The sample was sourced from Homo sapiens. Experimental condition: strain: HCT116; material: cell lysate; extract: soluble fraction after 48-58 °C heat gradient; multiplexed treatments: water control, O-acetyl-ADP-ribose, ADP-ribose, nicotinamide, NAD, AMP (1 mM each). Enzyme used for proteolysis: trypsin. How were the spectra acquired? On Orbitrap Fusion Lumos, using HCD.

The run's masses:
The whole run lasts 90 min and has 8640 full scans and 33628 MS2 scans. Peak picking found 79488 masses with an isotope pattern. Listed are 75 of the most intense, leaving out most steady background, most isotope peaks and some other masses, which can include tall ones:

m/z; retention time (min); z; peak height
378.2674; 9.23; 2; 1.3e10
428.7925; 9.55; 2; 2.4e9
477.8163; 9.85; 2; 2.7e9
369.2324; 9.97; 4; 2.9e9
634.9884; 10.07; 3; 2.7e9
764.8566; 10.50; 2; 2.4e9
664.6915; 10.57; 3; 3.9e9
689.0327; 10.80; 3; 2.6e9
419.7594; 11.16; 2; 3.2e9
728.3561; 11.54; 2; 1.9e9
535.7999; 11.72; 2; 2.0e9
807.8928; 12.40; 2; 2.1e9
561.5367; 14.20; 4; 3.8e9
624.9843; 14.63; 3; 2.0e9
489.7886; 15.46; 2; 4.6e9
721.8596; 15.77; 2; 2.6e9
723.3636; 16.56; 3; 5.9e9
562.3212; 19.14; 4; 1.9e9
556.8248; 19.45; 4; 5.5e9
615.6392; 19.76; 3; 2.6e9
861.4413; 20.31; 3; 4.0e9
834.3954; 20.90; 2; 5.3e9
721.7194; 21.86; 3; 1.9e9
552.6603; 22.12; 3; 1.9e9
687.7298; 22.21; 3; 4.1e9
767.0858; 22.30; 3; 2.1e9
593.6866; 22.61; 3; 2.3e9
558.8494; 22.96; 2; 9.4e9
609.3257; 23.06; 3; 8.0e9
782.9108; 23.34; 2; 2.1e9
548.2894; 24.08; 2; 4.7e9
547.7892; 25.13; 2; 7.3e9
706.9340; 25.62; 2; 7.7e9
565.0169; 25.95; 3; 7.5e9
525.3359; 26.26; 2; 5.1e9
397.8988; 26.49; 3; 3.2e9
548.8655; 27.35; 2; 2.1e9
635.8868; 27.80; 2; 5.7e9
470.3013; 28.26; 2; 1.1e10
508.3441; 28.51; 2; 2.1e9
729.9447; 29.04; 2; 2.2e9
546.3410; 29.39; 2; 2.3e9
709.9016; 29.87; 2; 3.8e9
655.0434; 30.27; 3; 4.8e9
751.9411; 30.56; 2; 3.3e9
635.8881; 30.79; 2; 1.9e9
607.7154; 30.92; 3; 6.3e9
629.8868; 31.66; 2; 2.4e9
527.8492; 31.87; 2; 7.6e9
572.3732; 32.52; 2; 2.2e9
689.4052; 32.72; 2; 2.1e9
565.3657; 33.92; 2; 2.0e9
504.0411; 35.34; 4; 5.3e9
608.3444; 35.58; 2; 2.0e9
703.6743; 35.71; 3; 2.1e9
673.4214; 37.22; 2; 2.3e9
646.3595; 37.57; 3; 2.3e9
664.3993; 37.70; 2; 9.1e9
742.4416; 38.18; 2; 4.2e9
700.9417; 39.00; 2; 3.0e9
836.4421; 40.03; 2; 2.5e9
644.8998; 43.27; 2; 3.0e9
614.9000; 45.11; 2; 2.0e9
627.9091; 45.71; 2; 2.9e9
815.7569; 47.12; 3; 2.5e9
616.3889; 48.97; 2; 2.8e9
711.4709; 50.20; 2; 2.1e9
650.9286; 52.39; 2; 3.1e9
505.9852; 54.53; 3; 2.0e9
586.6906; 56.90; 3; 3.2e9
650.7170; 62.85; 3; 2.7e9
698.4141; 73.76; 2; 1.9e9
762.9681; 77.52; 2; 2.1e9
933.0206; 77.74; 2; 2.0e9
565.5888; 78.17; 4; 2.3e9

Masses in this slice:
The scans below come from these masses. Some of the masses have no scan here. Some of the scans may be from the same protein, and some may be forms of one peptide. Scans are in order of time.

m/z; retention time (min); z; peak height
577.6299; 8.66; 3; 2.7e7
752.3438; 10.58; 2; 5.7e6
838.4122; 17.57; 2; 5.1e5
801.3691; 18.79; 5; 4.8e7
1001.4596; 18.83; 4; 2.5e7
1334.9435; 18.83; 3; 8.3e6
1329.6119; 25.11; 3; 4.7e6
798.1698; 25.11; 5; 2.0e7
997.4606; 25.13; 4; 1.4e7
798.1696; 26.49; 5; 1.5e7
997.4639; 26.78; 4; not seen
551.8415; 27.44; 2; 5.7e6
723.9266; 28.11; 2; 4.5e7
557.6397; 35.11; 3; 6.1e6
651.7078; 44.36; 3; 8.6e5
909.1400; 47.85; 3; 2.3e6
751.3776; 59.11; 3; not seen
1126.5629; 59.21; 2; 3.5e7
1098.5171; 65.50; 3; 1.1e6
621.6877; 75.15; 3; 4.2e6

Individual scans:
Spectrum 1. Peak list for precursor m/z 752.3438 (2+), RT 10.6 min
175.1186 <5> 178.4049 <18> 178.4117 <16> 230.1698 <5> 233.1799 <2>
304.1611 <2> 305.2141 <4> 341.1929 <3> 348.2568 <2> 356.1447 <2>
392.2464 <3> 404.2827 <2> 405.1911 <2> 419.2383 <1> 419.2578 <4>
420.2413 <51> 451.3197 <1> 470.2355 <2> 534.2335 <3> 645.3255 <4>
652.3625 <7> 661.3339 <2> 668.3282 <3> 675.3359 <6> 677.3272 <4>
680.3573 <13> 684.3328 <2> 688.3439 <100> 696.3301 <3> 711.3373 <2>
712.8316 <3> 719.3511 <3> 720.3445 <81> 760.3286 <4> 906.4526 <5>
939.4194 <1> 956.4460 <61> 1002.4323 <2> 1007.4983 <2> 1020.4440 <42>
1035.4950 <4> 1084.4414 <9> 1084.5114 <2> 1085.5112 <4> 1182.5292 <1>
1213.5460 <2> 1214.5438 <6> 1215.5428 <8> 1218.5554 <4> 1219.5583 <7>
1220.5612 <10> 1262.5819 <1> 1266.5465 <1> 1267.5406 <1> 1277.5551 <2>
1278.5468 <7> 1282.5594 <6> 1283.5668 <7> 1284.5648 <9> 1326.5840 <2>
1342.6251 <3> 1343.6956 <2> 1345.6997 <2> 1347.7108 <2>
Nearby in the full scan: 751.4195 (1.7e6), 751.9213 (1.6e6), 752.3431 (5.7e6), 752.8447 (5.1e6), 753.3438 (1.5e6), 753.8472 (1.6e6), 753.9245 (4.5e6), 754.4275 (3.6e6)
Call: [TMTpro]-DPYPEEM[Oxidation]M[Oxidation]R
Estimated confidence: confident, 99%
Fragment assignments: 175.1186 (y1); 305.2141 (tag ion); 392.2464 (a1); 405.1911 (y3-CH4SO); 420.2413 (b1); 534.2335 (y4-CH4SO); 652.3625 (a3); 680.3573 (b3); 720.3445 (precursor-CH4SO^2); 760.3286 (y6-CH4SO); 906.4526 (b5); 1007.4983 (a6); 1020.4440 (y8-CH4SO); 1035.4950 (b6); 1084.4414 (y8); 1182.5292 (b7)

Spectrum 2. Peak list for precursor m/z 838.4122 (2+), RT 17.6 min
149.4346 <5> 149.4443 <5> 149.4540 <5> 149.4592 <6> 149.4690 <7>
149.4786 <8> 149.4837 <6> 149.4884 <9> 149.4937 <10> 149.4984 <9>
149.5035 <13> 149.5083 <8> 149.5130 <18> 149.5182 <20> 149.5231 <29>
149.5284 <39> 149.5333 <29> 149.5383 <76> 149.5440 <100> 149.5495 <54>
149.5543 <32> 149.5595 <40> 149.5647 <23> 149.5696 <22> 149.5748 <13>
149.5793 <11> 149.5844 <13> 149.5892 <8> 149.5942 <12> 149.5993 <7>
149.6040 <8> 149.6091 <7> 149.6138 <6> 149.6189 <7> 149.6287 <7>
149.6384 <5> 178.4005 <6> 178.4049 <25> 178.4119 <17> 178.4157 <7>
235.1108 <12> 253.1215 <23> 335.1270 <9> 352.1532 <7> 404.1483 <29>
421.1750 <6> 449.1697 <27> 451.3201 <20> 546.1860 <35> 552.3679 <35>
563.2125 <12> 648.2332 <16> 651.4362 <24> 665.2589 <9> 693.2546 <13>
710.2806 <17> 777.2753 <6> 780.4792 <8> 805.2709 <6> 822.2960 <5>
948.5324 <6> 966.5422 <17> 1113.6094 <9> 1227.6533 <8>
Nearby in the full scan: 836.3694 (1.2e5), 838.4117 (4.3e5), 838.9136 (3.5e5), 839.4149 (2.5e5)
Call: unknown

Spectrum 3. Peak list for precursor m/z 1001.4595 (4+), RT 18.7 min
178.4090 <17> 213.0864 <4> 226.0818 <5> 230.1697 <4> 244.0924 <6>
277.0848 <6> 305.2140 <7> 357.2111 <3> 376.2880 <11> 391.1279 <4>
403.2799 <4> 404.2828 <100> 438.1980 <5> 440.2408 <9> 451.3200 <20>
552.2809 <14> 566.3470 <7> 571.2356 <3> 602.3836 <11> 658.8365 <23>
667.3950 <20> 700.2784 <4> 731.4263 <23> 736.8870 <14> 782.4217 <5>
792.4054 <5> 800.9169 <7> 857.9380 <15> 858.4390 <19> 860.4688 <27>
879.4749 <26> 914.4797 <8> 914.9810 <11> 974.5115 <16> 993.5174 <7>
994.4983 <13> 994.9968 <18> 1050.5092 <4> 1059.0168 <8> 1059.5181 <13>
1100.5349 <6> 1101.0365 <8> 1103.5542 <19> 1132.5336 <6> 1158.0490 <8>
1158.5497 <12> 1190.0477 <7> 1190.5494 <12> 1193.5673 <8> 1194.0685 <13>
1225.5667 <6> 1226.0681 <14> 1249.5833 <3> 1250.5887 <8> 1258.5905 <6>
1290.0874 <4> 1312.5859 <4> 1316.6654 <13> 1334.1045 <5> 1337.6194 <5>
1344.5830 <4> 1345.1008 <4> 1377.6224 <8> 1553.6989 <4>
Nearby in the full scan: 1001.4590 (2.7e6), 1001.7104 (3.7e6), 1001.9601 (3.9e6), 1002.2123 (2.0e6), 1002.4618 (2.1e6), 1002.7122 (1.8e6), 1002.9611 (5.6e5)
Call: [TMTpro]-VPTEENEM[Oxidation]SSEADM[Oxidation]EC[Carbamidomethyl]LNQRPPENPDTDK[TMTpro]
Estimated confidence: confident, 99%
Fragment assignments: 213.0864 (internal PD); 226.0818 (internal EN-H2O); 244.0924 (internal EN); 277.0848 (internal EM[Oxidation]); 305.2140 (tag ion); 376.2880 (a1); 391.1279 (internal NEM[Oxidation]); 404.2828 (b1); 438.1980 (internal PPEN); 440.2408 (y5^2); 451.3200 (y1); 566.3470 (y2); 571.2356 (internal PTEEN); 602.3836 (b3); 658.8365 (y9^2); 667.3950 (y3); 700.2784 (internal PTEENE); 731.4263 (b4); 736.8870 (y10^2); 782.4217 (y4); 792.4054 (y11-NH3^2); 800.9169 (y11^2); 857.9380 (y12^2); 858.4390 (y12^2 13C); 860.4688 (b5); 879.4749 (y5); 914.4797 (y13^2); 914.9810 (y13^2 13C); 974.5115 (b6); 993.5174 (y6); 994.4983 (y14^2); 994.9968 (y14^2 13C); 1050.5092 (y15-NH3^2); 1059.0168 (y15^2); 1059.5181 (y15^2 13C); 1100.5349 (y16-CH4SO^2); 1101.0365 (y16-CH4SO^2 13C); 1103.5542 (b7); 1132.5336 (y16^2); 1158.0490 (y17-CH4SO^2); 1158.5497 (y17-CH4SO^2 13C); 1190.0477 (y17^2); 1190.5494 (y17^2 13C); 1193.5673 (y18-CH4SO^2); 1194.0685 (y18-CH4SO^2 13C); 1225.5667 (y18^2); 1226.0681 (y18^2 13C); 1250.5887 (b8); 1290.0874 (y19^2); 1316.6654 (y9); 1337.6194 (b9); 1553.6989 (b11)

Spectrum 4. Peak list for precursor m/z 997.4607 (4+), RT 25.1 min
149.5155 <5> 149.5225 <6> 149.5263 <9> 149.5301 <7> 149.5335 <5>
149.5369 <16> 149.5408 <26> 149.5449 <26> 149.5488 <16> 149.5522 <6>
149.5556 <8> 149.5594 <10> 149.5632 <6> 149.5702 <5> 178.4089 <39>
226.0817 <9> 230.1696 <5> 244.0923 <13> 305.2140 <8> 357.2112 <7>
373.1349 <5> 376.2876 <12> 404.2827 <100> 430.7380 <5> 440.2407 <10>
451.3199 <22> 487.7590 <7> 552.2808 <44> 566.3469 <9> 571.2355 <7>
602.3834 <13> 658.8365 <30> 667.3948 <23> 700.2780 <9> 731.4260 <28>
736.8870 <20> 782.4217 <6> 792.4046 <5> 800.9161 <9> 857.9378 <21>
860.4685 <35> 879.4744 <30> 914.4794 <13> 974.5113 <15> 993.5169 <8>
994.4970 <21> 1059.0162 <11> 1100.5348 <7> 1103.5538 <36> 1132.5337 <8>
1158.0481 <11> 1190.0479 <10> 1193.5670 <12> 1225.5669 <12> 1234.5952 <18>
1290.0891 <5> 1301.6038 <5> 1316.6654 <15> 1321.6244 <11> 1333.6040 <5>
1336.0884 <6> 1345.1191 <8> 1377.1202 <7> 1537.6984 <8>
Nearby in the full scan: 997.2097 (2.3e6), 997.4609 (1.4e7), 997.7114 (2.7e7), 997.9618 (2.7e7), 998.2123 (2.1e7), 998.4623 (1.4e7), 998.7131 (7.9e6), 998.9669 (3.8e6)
Against scan 3, this peptide measures about 16.00 Da lighter. Recurring here: that scan's y12^2, y13^2, y14^2, y15^2, y16^2, y17^2, y18^2 and y19^2. Shifted by that mass: that scan's b8 to 1234.5952, b9 to 1321.6244, b11 to 1537.6984.
Call: [TMTpro]-VPTEENEMSSEADM[Oxidation]EC[Carbamidomethyl]LNQRPPENPDTDK[TMTpro]
Estimated confidence: confident, 99%
Fragment assignments: 226.0817 (internal EN-H2O); 244.0923 (internal EN); 305.2140 (tag ion); 373.1349 (internal EEN); 376.2876 (a1); 404.2827 (b1); 440.2407 (y5^2); 451.3199 (y1); 566.3469 (y2); 571.2355 (internal PTEEN); 602.3834 (b3); 658.8365 (y9^2); 667.3948 (y3); 700.2780 (internal PTEENE); 731.4260 (b4); 736.8870 (y10^2); 782.4217 (y4); 792.4046 (y11-NH3^2); 800.9161 (y11^2); 857.9378 (y12^2); 860.4685 (b5); 879.4744 (y5); 914.4794 (y13^2); 974.5113 (b6); 993.5169 (y6); 994.4970 (y14^2); 1059.0162 (y15^2); 1100.5348 (y16-CH4SO^2); 1103.5538 (b7); 1132.5337 (y16^2); 1158.0481 (y17-CH4SO^2); 1190.0479 (y17^2); 1193.5670 (y18-CH4SO^2); 1225.5669 (y18^2); 1234.5952 (b8); 1290.0891 (y19^2); 1301.6038 (y20-CH4SO^2); 1316.6654 (y9); 1321.6244 (b9); 1333.6040 (y20^2); 1336.0884 (b20^2); 1345.1191 (y21-CH4SO^2); 1377.1202 (y21^2); 1537.6984 (b11)

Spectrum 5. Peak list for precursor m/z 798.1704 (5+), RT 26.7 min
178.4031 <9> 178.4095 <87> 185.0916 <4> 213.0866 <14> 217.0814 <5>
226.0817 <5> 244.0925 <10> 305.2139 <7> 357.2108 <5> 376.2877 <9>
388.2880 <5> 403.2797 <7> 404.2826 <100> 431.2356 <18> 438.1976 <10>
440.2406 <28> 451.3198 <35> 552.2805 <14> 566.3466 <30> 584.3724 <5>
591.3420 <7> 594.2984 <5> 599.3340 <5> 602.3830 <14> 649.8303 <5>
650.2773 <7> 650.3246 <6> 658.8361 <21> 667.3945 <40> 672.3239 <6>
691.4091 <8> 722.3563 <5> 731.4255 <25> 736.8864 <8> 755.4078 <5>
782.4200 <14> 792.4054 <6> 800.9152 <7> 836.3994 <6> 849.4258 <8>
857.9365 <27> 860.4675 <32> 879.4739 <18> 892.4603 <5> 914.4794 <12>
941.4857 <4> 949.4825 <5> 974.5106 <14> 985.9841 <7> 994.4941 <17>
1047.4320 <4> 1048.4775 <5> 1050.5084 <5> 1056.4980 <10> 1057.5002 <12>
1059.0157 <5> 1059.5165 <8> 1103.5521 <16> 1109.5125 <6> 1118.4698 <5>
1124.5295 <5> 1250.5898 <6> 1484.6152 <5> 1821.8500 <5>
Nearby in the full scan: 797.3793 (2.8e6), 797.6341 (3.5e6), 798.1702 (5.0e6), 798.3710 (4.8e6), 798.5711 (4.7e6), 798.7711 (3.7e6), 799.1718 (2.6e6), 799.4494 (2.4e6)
The same neutral mass as scan 4, at another charge, but 2 min later. A modification may sit on another residue here, which would move the fragments between the two sites. Recurring here: scan 4's y5^2, y9^2, y10^2, y11^2, y12^2, y13^2, y14^2 and y15^2.
Call: [TMTpro]-VPTEENEM[Oxidation]SSEADMEC[Carbamidomethyl]LNQRPPENPDTDK[TMTpro]
Estimated confidence: probable, 95%
Fragment assignments: 185.0916 (internal PD-CO); 213.0866 (internal PD); 217.0814 (internal SE); 226.0817 (internal EN-H2O); 244.0925 (internal EN); 305.2139 (tag ion); 376.2877 (a1); 404.2826 (b1); 431.2356 (y5-H2O^2); 438.1976 (internal PPEN); 440.2406 (y5^2); 451.3198 (y1); 566.3466 (y2); 584.3724 (b3-H2O); 602.3830 (b3); 649.8303 (y9-H2O^2); 650.2773 (internal PPENPD); 650.3246 (y9-NH3^2); 658.8361 (y9^2); 667.3945 (y3); 731.4255 (b4); 736.8864 (y10^2); 782.4200 (y4); 792.4054 (y11-NH3^2); 800.9152 (y11^2); 849.4258 (y12-NH3^2); 857.9365 (y12^2); 860.4675 (b5); 879.4739 (y5); 914.4794 (y13^2); 974.5106 (b6); 985.9841 (y14-NH3^2); 994.4941 (y14^2); 1050.5084 (y15-NH3^2); 1059.0157 (y15^2); 1059.5165 (y15^2 13C); 1103.5521 (b7); 1124.5295 (y16^2); 1250.5898 (b8)

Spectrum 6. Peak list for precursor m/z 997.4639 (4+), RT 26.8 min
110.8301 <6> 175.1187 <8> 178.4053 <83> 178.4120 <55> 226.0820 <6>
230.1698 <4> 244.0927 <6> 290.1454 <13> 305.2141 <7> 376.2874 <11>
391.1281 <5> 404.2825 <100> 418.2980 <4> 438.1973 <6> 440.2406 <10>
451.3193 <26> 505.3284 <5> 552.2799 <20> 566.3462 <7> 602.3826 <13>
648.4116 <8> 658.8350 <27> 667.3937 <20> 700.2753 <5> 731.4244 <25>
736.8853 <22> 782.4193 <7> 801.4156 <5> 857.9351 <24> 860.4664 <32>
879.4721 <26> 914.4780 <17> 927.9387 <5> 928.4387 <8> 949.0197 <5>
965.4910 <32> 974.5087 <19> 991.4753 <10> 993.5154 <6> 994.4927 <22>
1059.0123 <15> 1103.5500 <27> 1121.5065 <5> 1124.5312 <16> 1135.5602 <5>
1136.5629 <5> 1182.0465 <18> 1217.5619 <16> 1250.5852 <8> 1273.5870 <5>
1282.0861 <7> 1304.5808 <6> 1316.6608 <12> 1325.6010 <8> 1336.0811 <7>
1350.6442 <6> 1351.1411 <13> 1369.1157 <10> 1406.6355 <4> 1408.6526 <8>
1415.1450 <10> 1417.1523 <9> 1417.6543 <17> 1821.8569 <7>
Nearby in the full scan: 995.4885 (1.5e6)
The same neutral mass as scan 5, in a different charge state and at about the same time. Recurring here: that scan's y5^2, y9^2, y10^2, y12^2, y13^2, y14^2, y15^2 and y16^2.
Call: [TMTpro]-VPTEENEM[Oxidation]SSEADMEC[Carbamidomethyl]LNQRPPENPDTDK[TMTpro]
Estimated confidence: confident, 99%
Fragment assignments: 226.0820 (internal EN-H2O); 244.0927 (internal EN); 305.2141 (tag ion); 376.2874 (a1); 391.1281 (internal NEM[Oxidation]); 404.2825 (b1); 438.1973 (internal PPEN); 440.2406 (y5^2); 451.3193 (y1); 566.3462 (y2); 602.3826 (b3); 658.8350 (y9^2); 667.3937 (y3); 700.2753 (internal PTEENE); 731.4244 (b4); 736.8853 (y10^2); 782.4193 (y4); 857.9351 (y12^2); 860.4664 (b5); 879.4721 (y5); 914.4780 (y13^2); 974.5087 (b6); 993.5154 (y6); 994.4927 (y14^2); 1059.0123 (y15^2); 1103.5500 (b7); 1124.5312 (y16^2); 1182.0465 (y17^2); 1217.5619 (y18^2); 1250.5852 (b8); 1282.0861 (y19^2); 1316.6608 (y9); 1325.6010 (y20^2); 1336.0811 (b20^2); 1369.1157 (y21^2); 1406.6355 (b10-H2O)

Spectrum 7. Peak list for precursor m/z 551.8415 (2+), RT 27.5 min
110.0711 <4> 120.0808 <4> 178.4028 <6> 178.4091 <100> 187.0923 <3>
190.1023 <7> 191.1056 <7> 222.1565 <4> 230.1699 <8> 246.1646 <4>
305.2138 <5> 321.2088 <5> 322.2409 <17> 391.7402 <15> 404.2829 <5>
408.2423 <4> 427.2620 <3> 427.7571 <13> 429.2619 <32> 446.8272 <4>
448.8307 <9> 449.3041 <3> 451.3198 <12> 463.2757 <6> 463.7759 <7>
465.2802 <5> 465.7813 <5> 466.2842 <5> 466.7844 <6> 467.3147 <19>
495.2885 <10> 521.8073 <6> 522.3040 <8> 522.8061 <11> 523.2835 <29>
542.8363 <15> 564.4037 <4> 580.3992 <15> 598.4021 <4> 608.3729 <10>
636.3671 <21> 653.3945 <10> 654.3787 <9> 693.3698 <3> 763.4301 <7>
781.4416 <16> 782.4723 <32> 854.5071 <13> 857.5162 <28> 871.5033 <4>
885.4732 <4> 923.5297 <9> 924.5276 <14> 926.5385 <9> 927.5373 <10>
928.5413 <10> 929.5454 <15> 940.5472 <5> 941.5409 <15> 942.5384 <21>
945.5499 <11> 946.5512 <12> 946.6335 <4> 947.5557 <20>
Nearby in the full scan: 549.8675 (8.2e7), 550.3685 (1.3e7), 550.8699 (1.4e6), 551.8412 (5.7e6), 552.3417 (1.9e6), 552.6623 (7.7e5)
Call: unassigned

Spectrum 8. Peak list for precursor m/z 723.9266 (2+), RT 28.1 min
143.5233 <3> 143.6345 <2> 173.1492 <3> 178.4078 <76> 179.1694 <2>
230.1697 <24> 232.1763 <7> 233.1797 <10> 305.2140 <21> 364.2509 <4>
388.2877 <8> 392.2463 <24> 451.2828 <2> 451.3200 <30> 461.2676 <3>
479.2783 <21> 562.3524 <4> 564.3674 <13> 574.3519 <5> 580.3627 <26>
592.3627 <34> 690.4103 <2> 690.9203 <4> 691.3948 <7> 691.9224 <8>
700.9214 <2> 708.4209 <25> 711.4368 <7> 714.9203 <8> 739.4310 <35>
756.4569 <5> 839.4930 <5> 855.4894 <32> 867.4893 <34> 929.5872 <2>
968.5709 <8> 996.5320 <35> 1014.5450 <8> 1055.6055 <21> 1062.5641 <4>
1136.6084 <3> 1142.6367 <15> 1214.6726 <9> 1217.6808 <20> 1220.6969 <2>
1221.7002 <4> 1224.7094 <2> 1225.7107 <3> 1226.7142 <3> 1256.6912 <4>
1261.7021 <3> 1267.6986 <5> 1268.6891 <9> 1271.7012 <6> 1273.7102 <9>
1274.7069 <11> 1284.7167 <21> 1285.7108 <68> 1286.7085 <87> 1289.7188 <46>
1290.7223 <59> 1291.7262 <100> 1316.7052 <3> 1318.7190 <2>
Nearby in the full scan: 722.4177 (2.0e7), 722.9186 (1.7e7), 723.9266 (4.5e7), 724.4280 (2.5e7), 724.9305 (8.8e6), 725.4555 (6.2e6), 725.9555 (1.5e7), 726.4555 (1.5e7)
Call: [TMTpro]-SSLFQEK[TMTpro]
Estimated confidence: confident, 99%
Fragment assignments: 305.2140 (tag ion); 364.2509 (a1); 392.2463 (b1); 451.2828 (a2); 451.3200 (y1); 461.2676 (b2-H2O); 479.2783 (b2); 562.3524 (y2-H2O); 564.3674 (a3); 574.3519 (b3-H2O); 580.3627 (y2); 592.3627 (b3); 690.4103 (y3-H2O); 691.3948 (y3-NH3); 708.4209 (y3); 711.4368 (a4); 714.9203 (precursor-H2O^2); 739.4310 (b4); 839.4930 (a5); 855.4894 (y4); 867.4893 (b5); 968.5709 (y5); 996.5320 (b6); 1055.6055 (y6)

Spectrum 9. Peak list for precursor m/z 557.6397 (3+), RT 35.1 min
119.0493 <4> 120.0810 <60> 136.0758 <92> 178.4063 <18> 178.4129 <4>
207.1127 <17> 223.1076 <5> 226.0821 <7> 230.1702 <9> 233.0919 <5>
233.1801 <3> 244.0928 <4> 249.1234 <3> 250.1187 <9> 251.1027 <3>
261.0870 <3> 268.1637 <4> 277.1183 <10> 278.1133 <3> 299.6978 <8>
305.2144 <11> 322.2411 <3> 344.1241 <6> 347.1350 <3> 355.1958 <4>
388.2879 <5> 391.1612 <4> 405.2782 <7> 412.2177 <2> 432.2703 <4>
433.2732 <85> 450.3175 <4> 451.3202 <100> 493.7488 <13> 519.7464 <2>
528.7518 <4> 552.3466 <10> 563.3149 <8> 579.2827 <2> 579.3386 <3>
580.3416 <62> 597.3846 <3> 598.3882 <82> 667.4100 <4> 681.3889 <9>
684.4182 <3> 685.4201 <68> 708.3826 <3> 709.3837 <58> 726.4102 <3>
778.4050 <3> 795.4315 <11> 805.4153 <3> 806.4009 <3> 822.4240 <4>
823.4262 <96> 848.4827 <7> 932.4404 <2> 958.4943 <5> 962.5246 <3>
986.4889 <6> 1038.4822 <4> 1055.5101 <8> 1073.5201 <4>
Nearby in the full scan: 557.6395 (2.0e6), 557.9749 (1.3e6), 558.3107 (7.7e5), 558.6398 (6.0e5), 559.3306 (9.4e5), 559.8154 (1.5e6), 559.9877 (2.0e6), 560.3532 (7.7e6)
Call: [TMTpro]-QFENYSFK[TMTpro]
Estimated confidence: confident, 99%
Fragment assignments: 120.0810 (imm. F); 136.0758 (imm. Y); 223.1076 (internal YS-CO); 226.0821 (internal EN-H2O); 233.0919 (internal YS-H2O); 244.0928 (internal EN); 249.1234 (internal FE-CO); 250.1187 (internal NY-CO); 251.1027 (internal YS); 277.1183 (internal FE); 278.1133 (internal NY); 299.6978 (y2^2); 305.2144 (tag ion); 391.1612 (internal FEN); 405.2782 (a1); 433.2732 (b1); 451.3202 (y1); 552.3466 (a2); 563.3149 (b2-NH3); 580.3416 (b2); 598.3882 (y2); 667.4100 (y3-H2O); 681.3889 (a3); 685.4201 (y3); 709.3837 (b3); 795.4315 (a4); 805.4153 (b4-H2O); 806.4009 (b4-NH3); 823.4262 (b4); 848.4827 (y4); 958.4943 (a5); 962.5246 (y5); 986.4889 (b5); 1055.5101 (b6-H2O); 1073.5201 (b6)

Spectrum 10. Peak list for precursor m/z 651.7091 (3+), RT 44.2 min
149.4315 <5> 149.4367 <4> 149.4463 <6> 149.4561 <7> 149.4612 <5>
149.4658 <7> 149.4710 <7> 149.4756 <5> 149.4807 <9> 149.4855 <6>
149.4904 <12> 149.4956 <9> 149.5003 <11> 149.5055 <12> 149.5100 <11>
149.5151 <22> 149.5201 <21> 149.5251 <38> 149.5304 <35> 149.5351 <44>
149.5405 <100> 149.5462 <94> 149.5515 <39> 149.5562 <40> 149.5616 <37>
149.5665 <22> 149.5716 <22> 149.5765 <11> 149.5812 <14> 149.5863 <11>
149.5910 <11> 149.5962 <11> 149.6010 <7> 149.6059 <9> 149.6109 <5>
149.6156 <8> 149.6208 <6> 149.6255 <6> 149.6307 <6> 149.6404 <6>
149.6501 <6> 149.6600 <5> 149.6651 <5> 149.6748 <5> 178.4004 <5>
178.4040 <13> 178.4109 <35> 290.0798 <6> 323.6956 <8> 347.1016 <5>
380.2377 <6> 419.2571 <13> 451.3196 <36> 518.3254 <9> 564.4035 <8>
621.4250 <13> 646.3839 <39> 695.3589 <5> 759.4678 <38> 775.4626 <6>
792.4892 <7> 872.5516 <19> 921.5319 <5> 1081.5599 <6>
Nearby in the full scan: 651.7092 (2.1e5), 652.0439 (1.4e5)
Call: [TMTpro]-NVQLIC[Carbamidomethyl]EGNGLK[TMTpro]
Estimated confidence: confident, 99%
Fragment assignments: 419.2571 (b1); 451.3196 (y1); 518.3254 (b2); 564.4035 (y2); 621.4250 (y3); 646.3839 (b3); 759.4678 (b4); 775.4626 (y5-NH3); 792.4892 (y5); 872.5516 (b5); 921.5319 (y6); 1081.5599 (y7)

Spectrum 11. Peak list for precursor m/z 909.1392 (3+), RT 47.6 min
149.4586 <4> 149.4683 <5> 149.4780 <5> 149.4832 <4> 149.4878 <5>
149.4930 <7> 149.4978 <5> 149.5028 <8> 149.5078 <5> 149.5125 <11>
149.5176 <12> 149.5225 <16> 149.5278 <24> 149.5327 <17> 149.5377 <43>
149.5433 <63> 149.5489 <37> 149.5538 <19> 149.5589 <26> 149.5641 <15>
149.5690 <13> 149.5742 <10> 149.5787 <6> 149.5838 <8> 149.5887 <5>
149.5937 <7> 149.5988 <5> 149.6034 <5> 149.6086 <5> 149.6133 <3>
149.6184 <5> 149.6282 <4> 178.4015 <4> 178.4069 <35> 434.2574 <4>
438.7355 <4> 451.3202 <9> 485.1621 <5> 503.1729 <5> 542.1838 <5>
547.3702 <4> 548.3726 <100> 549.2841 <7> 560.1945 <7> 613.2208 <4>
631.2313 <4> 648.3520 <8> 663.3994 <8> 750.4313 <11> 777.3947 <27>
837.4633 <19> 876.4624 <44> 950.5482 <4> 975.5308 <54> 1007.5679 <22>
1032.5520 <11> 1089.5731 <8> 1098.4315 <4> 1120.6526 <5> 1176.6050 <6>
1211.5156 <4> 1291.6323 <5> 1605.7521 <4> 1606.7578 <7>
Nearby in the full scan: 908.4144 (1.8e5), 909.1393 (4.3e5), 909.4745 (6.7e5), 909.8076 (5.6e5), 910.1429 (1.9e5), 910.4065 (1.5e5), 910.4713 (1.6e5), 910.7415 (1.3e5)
Call: [TMTpro]-EDVEVVGGSDGEGAIGLSSDPK[TMTpro]
Estimated confidence: confident, 99%
Fragment assignments: 434.2574 (b1); 451.3202 (y1); 548.3726 (y2); 549.2841 (b2); 648.3520 (b3); 663.3994 (y3); 750.4313 (y4); 777.3947 (b4); 837.4633 (y5); 876.4624 (b5); 950.5482 (y6); 975.5308 (b6); 1007.5679 (y7); 1032.5520 (b7); 1089.5731 (b8); 1120.6526 (y8); 1176.6050 (b9); 1291.6323 (b10); 1605.7521 (b14); 1606.7578 (b14 13C)

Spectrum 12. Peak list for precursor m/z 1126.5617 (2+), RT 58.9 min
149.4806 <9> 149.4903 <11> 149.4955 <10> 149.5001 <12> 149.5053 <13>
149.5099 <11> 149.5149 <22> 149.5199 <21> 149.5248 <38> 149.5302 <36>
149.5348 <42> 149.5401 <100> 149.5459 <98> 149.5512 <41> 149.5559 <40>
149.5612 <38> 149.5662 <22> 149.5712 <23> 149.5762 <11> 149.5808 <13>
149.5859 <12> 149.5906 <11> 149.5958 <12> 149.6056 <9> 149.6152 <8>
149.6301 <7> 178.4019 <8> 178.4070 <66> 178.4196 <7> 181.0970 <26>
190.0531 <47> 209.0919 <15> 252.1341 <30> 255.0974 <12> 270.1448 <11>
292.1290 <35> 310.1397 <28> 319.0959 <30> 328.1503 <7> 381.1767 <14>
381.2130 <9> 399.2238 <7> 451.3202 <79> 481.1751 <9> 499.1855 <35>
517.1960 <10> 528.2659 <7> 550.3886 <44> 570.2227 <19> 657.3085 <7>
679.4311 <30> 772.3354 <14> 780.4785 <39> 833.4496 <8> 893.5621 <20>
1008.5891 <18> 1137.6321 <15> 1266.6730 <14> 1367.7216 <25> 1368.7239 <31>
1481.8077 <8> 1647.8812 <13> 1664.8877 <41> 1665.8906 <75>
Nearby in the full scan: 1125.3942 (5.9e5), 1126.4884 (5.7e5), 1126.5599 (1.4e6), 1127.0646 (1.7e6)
Call: [Acetyl]-M[Oxidation]EPTAPSLTEEDLTEVK[TMTpro]
Estimated confidence: confident, 99%
Fragment assignments: 190.0531 (b1); 252.1341 (internal PTA-H2O); 255.0974 (b2-CH4SO); 270.1448 (internal PTA); 310.1397 (internal EPT-H2O); 319.0959 (b2); 328.1503 (internal EPT); 399.2238 (internal PSLT); 451.3202 (y1); 499.1855 (b4-H2O); 517.1960 (b4); 528.2659 (internal PSLTE); 550.3886 (y2); 570.2227 (b5-H2O); 657.3085 (internal PSLTEE); 679.4311 (y3); 780.4785 (y4); 893.5621 (y5); 1008.5891 (y6); 1137.6321 (y7); 1266.6730 (y8); 1367.7216 (y9); 1368.7239 (y9 13C); 1664.8877 (y12); 1665.8906 (y12 13C)

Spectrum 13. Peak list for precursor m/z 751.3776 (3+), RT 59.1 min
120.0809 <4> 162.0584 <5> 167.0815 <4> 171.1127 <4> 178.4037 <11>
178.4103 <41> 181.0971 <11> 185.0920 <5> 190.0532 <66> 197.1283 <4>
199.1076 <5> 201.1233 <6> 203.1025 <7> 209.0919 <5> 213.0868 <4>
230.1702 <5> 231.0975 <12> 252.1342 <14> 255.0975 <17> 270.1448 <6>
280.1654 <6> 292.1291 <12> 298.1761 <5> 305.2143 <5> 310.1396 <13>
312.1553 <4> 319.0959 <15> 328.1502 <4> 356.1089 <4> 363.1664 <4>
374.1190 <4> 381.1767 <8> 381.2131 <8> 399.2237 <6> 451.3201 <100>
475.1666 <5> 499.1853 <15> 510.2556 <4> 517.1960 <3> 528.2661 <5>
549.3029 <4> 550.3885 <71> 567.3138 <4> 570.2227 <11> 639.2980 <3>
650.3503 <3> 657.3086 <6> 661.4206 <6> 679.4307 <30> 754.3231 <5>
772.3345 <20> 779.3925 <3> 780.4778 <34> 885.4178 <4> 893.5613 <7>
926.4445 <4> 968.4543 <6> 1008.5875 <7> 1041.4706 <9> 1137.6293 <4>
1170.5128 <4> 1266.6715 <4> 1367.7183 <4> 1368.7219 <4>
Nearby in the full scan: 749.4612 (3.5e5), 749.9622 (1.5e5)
Same neutral mass as scan 12, in a different charge state and at about the same time. Shared peaks include that scan's y2, y3, y4, y5, y6, y7, y8 and y9.
Call: [Acetyl]-M[Oxidation]EPTAPSLTEEDLTEVK[TMTpro]
Estimated confidence: confident, 99%
Fragment assignments: 162.0584 (a1); 167.0815 (internal PS-H2O); 171.1127 (internal PT-CO); 181.0971 (internal PT-H2O); 185.0920 (internal PS); 190.0532 (b1); 199.1076 (internal PT); 201.1233 (internal SL); 203.1025 (internal TE-CO); 213.0868 (internal TE-H2O); 231.0975 (internal TE); 252.1342 (internal PTA-H2O); 255.0975 (b2-CH4SO); 270.1448 (internal PTA); 280.1654 (internal PSL-H2O); 298.1761 (internal PSL); 305.2143 (tag ion); 310.1396 (internal EPT-H2O); 319.0959 (b2); 328.1502 (internal EPT); 356.1089 (internal EED-H2O); 374.1190 (internal EED); 399.2237 (internal PSLT); 451.3201 (y1); 475.1666 (internal TEED); 499.1853 (b4-H2O); 517.1960 (b4); 528.2661 (internal PSLTE); 550.3885 (y2); 567.3138 (internal PTAPSL); 570.2227 (b5-H2O); 657.3086 (internal PSLTEE); 661.4206 (y3-H2O); 679.4307 (y3); 780.4778 (y4); 893.5613 (y5); 1008.5875 (y6); 1137.6293 (y7); 1266.6715 (y8); 1367.7183 (y9); 1368.7219 (y9 13C)

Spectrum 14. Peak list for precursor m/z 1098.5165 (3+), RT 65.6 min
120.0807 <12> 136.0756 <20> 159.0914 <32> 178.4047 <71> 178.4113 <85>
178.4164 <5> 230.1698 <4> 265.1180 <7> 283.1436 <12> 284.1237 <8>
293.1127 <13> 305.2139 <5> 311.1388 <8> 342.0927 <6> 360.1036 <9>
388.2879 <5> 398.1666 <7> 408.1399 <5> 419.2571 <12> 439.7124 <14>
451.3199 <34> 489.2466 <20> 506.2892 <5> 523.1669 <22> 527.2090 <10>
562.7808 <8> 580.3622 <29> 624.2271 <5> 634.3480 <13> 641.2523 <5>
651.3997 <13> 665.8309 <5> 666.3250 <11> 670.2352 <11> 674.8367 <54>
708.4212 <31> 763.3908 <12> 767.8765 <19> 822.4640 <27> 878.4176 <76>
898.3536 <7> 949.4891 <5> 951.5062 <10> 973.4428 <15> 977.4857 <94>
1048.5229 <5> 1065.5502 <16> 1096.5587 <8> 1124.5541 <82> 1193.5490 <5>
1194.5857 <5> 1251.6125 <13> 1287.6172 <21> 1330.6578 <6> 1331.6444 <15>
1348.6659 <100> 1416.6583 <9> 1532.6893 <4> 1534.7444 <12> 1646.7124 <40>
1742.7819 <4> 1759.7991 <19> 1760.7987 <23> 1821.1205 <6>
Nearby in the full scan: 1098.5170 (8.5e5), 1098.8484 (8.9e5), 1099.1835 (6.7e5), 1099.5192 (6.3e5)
Call: [TMTpro]-NSQEDVFYEDDIWPGENENGAEK[TMTpro]
Estimated confidence: confident, 99%
Fragment assignments: 120.0807 (imm. F); 136.0756 (imm. Y); 159.0914 (imm. W); 265.1180 (internal YE-CO); 283.1436 (internal FY-CO); 284.1237 (internal PGE); 293.1127 (internal YE); 305.2139 (tag ion); 311.1388 (internal FY); 342.0927 (internal EDD-H2O); 360.1036 (internal EDD); 398.1666 (internal PGEN); 408.1399 (internal YED); 419.2571 (b1); 451.3199 (y1); 506.2892 (b2); 523.1669 (internal YEDD); 527.2090 (internal PGENE); 580.3622 (y2); 634.3480 (b3); 641.2523 (internal PGENEN); 651.3997 (y3); 665.8309 (y10-H2O^2); 666.3250 (y10-NH3^2); 674.8367 (y10^2); 708.4212 (y4); 763.3908 (b4); 767.8765 (y11^2); 822.4640 (y5); 878.4176 (b5); 949.4891 (a6); 951.5062 (y6); 977.4857 (b6); 1048.5229 (y7-NH3); 1065.5502 (y7); 1096.5587 (a7); 1124.5541 (b7); 1194.5857 (y8); 1251.6125 (y9); 1287.6172 (b8); 1330.6578 (y10-H2O); 1331.6444 (y10-NH3); 1348.6659 (y10); 1416.6583 (b9); 1534.7444 (y11); 1646.7124 (b11); 1742.7819 (b12-NH3); 1759.7991 (b12); 1760.7987 (b12 13C)

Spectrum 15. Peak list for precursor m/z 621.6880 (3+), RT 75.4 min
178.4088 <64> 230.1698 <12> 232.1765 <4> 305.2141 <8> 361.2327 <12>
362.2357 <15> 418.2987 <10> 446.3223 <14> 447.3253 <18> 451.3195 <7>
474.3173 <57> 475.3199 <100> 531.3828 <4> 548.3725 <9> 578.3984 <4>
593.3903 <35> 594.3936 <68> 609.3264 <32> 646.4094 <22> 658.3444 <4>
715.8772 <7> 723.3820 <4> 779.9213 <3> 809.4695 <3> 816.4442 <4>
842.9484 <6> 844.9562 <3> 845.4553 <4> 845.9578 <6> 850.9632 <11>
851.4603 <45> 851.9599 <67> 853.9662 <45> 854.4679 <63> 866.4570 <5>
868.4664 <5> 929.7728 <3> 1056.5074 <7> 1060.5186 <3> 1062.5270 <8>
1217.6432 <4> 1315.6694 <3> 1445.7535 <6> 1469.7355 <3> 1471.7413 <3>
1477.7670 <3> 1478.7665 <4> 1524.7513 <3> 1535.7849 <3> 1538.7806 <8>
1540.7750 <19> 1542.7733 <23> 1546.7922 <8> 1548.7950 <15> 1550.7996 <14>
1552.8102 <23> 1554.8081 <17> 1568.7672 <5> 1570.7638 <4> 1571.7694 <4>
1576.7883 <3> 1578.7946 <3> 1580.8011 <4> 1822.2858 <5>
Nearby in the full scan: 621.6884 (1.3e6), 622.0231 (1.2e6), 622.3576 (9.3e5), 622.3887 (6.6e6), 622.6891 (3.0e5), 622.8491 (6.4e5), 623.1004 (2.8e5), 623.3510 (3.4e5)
Call: [TMTpro]-LLDYLQENPK[TMTpro] + a sodium ion in place of a proton (+21.982 Da) (site open)
Estimated confidence: possible, 40%
Other contenders: anything else [possible, 60%]
Fragment assignments: 305.2141 (tag ion); 418.2987 (b1); 451.3195 (y1); 531.3828 (b2); 548.3725 (y2); 609.3264 (y7^2); 646.4094 (b3); 723.3820 (y9^2); 809.4695 (b4); 1217.6432 (y7); 1445.7535 (y9)

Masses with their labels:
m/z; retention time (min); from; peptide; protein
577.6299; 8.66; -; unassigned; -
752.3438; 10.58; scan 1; [TMTpro]-DPYPEEM[Oxidation]M[Oxidation]R; TJP1
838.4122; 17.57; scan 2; unassigned; -
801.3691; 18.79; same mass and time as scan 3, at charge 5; [TMTpro]-VPTEENEM[Oxidation]SSEADM[Oxidation]EC[Carbamidomethyl]LNQRPPENPDTDK[TMTpro]; HSPH1
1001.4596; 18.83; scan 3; [TMTpro]-VPTEENEM[Oxidation]SSEADM[Oxidation]EC[Carbamidomethyl]LNQRPPENPDTDK[TMTpro]; HSPH1
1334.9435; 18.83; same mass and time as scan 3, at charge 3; [TMTpro]-VPTEENEM[Oxidation]SSEADM[Oxidation]EC[Carbamidomethyl]LNQRPPENPDTDK[TMTpro]; HSPH1
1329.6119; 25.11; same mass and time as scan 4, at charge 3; [TMTpro]-VPTEENEMSSEADM[Oxidation]EC[Carbamidomethyl]LNQRPPENPDTDK[TMTpro]; HSPH1
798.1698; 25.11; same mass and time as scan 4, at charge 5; [TMTpro]-VPTEENEMSSEADM[Oxidation]EC[Carbamidomethyl]LNQRPPENPDTDK[TMTpro]; HSPH1
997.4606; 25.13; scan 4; [TMTpro]-VPTEENEMSSEADM[Oxidation]EC[Carbamidomethyl]LNQRPPENPDTDK[TMTpro]; HSPH1
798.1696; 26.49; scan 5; [TMTpro]-VPTEENEM[Oxidation]SSEADMEC[Carbamidomethyl]LNQRPPENPDTDK[TMTpro]; HSPH1
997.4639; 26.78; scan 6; [TMTpro]-VPTEENEM[Oxidation]SSEADMEC[Carbamidomethyl]LNQRPPENPDTDK[TMTpro]; HSPH1
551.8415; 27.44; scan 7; unassigned; -
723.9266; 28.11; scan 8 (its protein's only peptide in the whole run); [TMTpro]-SSLFQEK[TMTpro]; EGLN1 (rests on one peptide)
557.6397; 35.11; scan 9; [TMTpro]-QFENYSFK[TMTpro]; IGF2BP2
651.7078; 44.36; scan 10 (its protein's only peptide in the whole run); [TMTpro]-NVQLIC[Carbamidomethyl]EGNGLK[TMTpro]; KIFAP3 (rests on one peptide)
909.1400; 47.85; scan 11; [TMTpro]-EDVEVVGGSDGEGAIGLSSDPK[TMTpro]; CDC26
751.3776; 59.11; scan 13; [Acetyl]-M[Oxidation]EPTAPSLTEEDLTEVK[TMTpro]; BCL10
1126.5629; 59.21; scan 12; [Acetyl]-M[Oxidation]EPTAPSLTEEDLTEVK[TMTpro]; BCL10
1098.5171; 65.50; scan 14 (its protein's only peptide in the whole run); [TMTpro]-NSQEDVFYEDDIWPGENENGAEK[TMTpro]; XRN1 (rests on one peptide)
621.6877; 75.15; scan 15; [TMTpro]-LLDYLQENPK[TMTpro], carrying a sodium ion in place of a proton (+21.982 Da) at an undetermined site (only a guess); BCL10, if the peptide is right